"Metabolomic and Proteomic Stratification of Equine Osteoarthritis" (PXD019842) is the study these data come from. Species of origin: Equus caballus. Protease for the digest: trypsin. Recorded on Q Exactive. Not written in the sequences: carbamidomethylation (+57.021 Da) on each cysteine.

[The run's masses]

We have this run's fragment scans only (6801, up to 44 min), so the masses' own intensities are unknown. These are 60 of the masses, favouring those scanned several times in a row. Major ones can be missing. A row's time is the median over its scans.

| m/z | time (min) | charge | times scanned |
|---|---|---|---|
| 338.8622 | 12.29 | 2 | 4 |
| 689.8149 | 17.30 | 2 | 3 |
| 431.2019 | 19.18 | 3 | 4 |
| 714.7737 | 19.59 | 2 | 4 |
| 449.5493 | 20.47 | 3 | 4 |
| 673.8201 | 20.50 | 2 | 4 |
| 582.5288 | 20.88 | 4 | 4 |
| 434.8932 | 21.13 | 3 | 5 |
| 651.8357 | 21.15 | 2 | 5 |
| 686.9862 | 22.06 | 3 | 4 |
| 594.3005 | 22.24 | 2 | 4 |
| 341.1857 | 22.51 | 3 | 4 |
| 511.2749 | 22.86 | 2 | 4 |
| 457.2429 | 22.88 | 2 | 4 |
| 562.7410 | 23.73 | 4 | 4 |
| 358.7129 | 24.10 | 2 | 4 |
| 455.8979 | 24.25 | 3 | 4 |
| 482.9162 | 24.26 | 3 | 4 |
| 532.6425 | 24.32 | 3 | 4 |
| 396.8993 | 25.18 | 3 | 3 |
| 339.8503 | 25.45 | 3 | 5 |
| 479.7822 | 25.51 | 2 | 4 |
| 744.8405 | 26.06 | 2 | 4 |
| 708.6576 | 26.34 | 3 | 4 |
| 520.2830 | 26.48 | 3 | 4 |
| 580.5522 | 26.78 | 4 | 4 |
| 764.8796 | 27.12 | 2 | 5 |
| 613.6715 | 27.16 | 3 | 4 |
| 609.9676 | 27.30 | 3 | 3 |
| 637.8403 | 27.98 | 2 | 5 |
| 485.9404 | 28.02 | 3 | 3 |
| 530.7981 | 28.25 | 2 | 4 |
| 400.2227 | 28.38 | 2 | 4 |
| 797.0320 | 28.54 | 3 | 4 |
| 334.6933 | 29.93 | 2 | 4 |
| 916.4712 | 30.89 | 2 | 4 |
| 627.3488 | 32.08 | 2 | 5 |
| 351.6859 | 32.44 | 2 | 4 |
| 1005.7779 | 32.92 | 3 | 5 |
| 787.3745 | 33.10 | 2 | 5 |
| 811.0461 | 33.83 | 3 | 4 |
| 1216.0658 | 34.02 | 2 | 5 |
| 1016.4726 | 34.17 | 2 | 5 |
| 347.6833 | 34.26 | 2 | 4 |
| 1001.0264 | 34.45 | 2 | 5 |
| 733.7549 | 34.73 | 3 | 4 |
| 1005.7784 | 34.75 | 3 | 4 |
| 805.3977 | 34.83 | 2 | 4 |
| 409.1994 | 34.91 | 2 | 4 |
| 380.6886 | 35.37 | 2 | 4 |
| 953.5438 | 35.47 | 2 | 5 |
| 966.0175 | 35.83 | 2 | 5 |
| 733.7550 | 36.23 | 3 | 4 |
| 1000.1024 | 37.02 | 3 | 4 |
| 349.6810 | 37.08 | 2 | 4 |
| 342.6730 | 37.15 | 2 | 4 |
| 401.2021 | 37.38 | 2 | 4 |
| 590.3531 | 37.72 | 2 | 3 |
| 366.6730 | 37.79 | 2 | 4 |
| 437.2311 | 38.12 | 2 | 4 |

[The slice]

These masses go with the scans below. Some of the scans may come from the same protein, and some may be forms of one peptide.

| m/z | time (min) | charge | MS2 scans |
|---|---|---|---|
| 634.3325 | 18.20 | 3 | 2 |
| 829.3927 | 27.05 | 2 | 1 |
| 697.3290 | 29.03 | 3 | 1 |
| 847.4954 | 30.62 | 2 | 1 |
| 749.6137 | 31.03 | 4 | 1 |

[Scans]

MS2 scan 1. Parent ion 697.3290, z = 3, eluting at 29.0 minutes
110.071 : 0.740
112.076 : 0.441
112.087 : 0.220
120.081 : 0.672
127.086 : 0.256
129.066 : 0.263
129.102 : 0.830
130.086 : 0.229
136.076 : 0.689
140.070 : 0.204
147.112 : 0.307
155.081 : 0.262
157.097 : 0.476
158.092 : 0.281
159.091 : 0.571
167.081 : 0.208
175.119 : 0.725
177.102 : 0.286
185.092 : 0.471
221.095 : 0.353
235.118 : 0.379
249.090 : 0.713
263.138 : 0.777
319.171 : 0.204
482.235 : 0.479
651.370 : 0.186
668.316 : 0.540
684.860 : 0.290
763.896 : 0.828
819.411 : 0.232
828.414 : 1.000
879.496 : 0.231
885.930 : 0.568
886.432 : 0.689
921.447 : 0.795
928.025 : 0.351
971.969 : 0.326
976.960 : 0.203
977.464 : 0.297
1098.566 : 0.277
Best match: M[Oxidation]TADEGTGGRGFLLWYSGR [99%]
What each peak is:
175.12 y1
319.17 y3
482.24 y4
668.32 y5
1098.57 y9
684.86 y12^2
763.90 y14^2
828.41 y15^2
885.93 y16^2
921.45 y17^2
971.97 y18^2
249.09 b2
158.09 y1-NH3
819.41 y15-H2O^2
185.09 b2-CH4SO
221.10 a2
112.09 imm(R-NH3)
120.08 imm(F)
136.08 imm(Y)
159.09 imm(W)
886.43 y16^2+i

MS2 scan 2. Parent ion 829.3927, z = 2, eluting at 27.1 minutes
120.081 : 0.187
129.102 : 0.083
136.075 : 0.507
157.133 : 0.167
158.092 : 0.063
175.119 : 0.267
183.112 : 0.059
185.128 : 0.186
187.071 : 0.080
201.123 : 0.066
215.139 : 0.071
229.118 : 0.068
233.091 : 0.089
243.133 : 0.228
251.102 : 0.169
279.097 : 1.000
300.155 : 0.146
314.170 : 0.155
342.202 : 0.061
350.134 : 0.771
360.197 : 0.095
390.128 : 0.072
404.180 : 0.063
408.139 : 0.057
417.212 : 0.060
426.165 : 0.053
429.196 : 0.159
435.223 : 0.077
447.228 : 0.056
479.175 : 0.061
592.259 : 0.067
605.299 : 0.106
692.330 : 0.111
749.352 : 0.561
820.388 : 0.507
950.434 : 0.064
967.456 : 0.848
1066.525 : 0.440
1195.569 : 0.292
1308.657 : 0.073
Best match: YDALEVFAGSGTSGQR [99%]
What each peak is:
175.12 y1
360.20 y3
447.23 y4
605.30 y6
692.33 y7
749.35 y8
820.39 y9
967.46 y10
1066.53 y11
1195.57 y12
1308.66 y13
279.10 b2
350.13 b3
592.26 b5
158.09 y1-NH3
950.43 y10-NH3
251.10 a2
157.13 int AL-CO
185.13 int AL
187.07 int DA
201.12 int EV-CO
215.14 int LE-CO
229.12 int EV
243.13 int LE
300.16 int DAL
314.17 int ALE
342.20 int LEV
429.20 int DALE
120.08 imm(F)
136.08 imm(Y)

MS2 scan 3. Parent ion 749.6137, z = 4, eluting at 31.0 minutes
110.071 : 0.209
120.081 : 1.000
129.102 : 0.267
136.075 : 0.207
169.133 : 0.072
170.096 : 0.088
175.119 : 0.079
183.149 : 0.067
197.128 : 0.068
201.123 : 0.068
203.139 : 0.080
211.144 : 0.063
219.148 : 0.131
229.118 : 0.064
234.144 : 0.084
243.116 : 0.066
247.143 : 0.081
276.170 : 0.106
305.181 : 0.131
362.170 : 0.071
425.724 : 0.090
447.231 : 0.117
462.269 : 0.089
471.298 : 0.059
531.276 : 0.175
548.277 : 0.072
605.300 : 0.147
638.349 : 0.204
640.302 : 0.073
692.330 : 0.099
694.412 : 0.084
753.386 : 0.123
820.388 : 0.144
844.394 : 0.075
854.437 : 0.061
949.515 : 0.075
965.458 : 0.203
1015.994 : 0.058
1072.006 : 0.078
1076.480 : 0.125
Relative to scan 2, this peptide measures about 1337.65 Da heavier. The peaks in common include that scan's y1, y4, y6, y7 and y9.
Best match: VFDLELHPACRYDALEVFAGSGTSGQR [90%]
What each peak is:
175.12 y1
447.23 y4
548.28 y5
605.30 y6
692.33 y7
820.39 y9
247.14 b2
362.17 b3
854.44 b7
844.39 b14^2
965.46 b16^2
219.15 a2
201.12 int DL-CO
229.12 int DL
110.07 imm(H)
120.08 imm(F)
136.08 imm(Y)

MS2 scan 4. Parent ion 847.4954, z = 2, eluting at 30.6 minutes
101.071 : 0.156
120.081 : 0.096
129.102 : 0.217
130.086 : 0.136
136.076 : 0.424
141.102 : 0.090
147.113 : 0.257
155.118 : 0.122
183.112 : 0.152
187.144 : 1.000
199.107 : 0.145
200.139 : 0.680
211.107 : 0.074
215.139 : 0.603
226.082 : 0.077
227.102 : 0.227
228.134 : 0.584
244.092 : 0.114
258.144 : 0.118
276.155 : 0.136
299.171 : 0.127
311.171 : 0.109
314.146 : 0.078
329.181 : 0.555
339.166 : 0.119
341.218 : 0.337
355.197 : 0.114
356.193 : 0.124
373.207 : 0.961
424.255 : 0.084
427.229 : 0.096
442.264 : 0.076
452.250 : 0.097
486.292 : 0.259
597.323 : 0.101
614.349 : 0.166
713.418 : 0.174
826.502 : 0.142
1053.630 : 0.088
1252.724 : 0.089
Best match: TLNLAQNLLVQLPEK [99%]
What each peak is:
147.11 y1
276.16 y2
373.21 y3
486.29 y4
614.35 y5
713.42 y6
826.50 y7
1053.63 y9
1252.72 y11
215.14 b2
329.18 b3
442.26 b4
129.10 y1-H2O
130.09 y1-NH3
258.14 y2-H2O
355.20 y3-H2O
597.32 y5-NH3
311.17 b3-H2O
424.26 b4-H2O
187.14 a2
199.11 int PE-CO
200.14 int LN-CO
227.10 int PE
228.13 int LN
299.17 int NLA
314.15 int AQN
341.22 int LNL
356.19 int QNL
427.23 int NLAQ
101.07 imm(Q)

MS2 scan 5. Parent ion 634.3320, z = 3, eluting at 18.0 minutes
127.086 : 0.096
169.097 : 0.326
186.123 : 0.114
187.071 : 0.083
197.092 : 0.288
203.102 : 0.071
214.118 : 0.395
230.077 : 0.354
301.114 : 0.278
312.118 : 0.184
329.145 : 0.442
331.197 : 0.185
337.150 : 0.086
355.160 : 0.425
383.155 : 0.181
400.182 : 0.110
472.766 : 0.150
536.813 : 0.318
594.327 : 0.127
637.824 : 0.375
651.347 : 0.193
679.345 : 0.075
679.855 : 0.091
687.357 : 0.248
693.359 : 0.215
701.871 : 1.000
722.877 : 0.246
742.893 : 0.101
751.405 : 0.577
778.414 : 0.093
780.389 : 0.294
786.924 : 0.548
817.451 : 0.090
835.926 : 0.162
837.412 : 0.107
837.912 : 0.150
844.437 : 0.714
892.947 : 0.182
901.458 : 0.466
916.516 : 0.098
Best match: VNDAVTNDRVQTTRPSK [99%]
What each peak is:
331.20 y3
817.45 y7
916.52 y8
536.81 y9^2
594.33 y10^2
651.35 y11^2
701.87 y12^2
751.41 y13^2
786.92 y14^2
844.44 y15^2
901.46 y16^2
214.12 b2
329.15 b3
400.18 b4
693.36 y12-NH3^2
742.89 y13-NH3^2
778.41 y14-NH3^2
835.93 y15-NH3^2
892.95 y16-NH3^2
197.09 b2-NH3
312.12 b3-NH3
383.16 b4-NH3
186.12 a2
187.07 int DA
203.10 int TT
230.08 int ND
301.11 int NDA

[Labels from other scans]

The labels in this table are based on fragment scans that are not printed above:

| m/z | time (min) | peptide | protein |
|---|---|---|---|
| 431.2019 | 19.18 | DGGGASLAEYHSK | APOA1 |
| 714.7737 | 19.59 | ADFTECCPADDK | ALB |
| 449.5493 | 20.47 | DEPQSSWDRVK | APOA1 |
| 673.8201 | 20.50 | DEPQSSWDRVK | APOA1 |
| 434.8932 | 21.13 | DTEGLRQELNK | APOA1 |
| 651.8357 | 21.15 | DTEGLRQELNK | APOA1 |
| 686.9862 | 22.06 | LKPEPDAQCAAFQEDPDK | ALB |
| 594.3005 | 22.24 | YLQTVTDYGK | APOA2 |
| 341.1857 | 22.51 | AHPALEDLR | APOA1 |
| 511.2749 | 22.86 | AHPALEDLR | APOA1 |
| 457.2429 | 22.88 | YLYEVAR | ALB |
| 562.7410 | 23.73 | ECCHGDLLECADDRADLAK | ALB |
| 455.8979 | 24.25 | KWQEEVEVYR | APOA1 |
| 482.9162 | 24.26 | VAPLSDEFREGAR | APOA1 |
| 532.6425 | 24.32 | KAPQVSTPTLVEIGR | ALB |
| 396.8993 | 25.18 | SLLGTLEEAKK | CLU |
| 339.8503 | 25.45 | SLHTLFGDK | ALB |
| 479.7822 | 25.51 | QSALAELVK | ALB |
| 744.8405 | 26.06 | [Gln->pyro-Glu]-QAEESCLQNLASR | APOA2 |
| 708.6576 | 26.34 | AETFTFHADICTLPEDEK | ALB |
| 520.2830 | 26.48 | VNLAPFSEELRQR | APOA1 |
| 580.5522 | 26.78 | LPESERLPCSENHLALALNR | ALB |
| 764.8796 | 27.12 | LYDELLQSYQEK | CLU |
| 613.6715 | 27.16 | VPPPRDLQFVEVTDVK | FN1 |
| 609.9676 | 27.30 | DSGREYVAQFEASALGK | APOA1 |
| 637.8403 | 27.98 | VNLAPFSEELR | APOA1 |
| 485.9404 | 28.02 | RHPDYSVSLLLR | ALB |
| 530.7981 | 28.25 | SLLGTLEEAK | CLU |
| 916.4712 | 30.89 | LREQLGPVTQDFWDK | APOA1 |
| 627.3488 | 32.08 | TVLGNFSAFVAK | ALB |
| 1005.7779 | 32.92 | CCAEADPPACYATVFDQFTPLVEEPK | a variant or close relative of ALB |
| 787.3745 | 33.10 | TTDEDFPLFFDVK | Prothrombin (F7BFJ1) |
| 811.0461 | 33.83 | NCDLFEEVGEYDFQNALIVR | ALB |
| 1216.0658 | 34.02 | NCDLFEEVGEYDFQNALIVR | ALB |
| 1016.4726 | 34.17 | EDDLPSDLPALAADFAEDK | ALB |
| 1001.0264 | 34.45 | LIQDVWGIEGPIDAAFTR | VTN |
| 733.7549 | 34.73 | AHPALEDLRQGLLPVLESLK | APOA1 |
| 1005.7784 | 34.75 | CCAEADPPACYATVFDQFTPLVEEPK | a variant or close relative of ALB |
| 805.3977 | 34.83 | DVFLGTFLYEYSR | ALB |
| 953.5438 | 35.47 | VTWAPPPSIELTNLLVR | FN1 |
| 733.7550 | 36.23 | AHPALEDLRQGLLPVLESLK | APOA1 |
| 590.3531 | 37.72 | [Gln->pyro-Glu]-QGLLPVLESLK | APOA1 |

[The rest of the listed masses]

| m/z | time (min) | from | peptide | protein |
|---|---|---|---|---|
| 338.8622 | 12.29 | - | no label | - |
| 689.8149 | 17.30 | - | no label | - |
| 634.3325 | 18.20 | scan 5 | VNDAVTNDRVQTTRPSK | IGL |
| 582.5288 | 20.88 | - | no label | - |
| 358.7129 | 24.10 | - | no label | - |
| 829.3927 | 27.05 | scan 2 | YDALEVFAGSGTSGQR | PCOLCE |
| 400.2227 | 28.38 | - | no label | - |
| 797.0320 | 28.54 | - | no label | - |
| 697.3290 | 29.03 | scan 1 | M[Oxidation]TADEGTGGRGFLLWYSGR | PCOLCE |
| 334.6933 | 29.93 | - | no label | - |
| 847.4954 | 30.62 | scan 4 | TLNLAQNLLVQLPEK | CPN2 |
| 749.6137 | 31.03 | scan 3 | VFDLELHPACRYDALEVFAGSGTSGQR | PCOLCE |
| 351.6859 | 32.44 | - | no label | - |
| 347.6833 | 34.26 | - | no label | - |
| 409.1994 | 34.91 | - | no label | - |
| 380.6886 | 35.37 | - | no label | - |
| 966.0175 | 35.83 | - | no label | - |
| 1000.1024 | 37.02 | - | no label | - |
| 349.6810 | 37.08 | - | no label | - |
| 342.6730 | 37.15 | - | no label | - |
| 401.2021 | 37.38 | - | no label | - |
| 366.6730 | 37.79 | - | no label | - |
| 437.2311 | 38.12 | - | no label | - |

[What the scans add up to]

- Scans 1, 2 and 3: 3 peptides of Procollagen C-endopeptidase enhancer (PCOLCE, F6WZ69). These scans cover residues 117-143 and 167-185 of its 495 residues.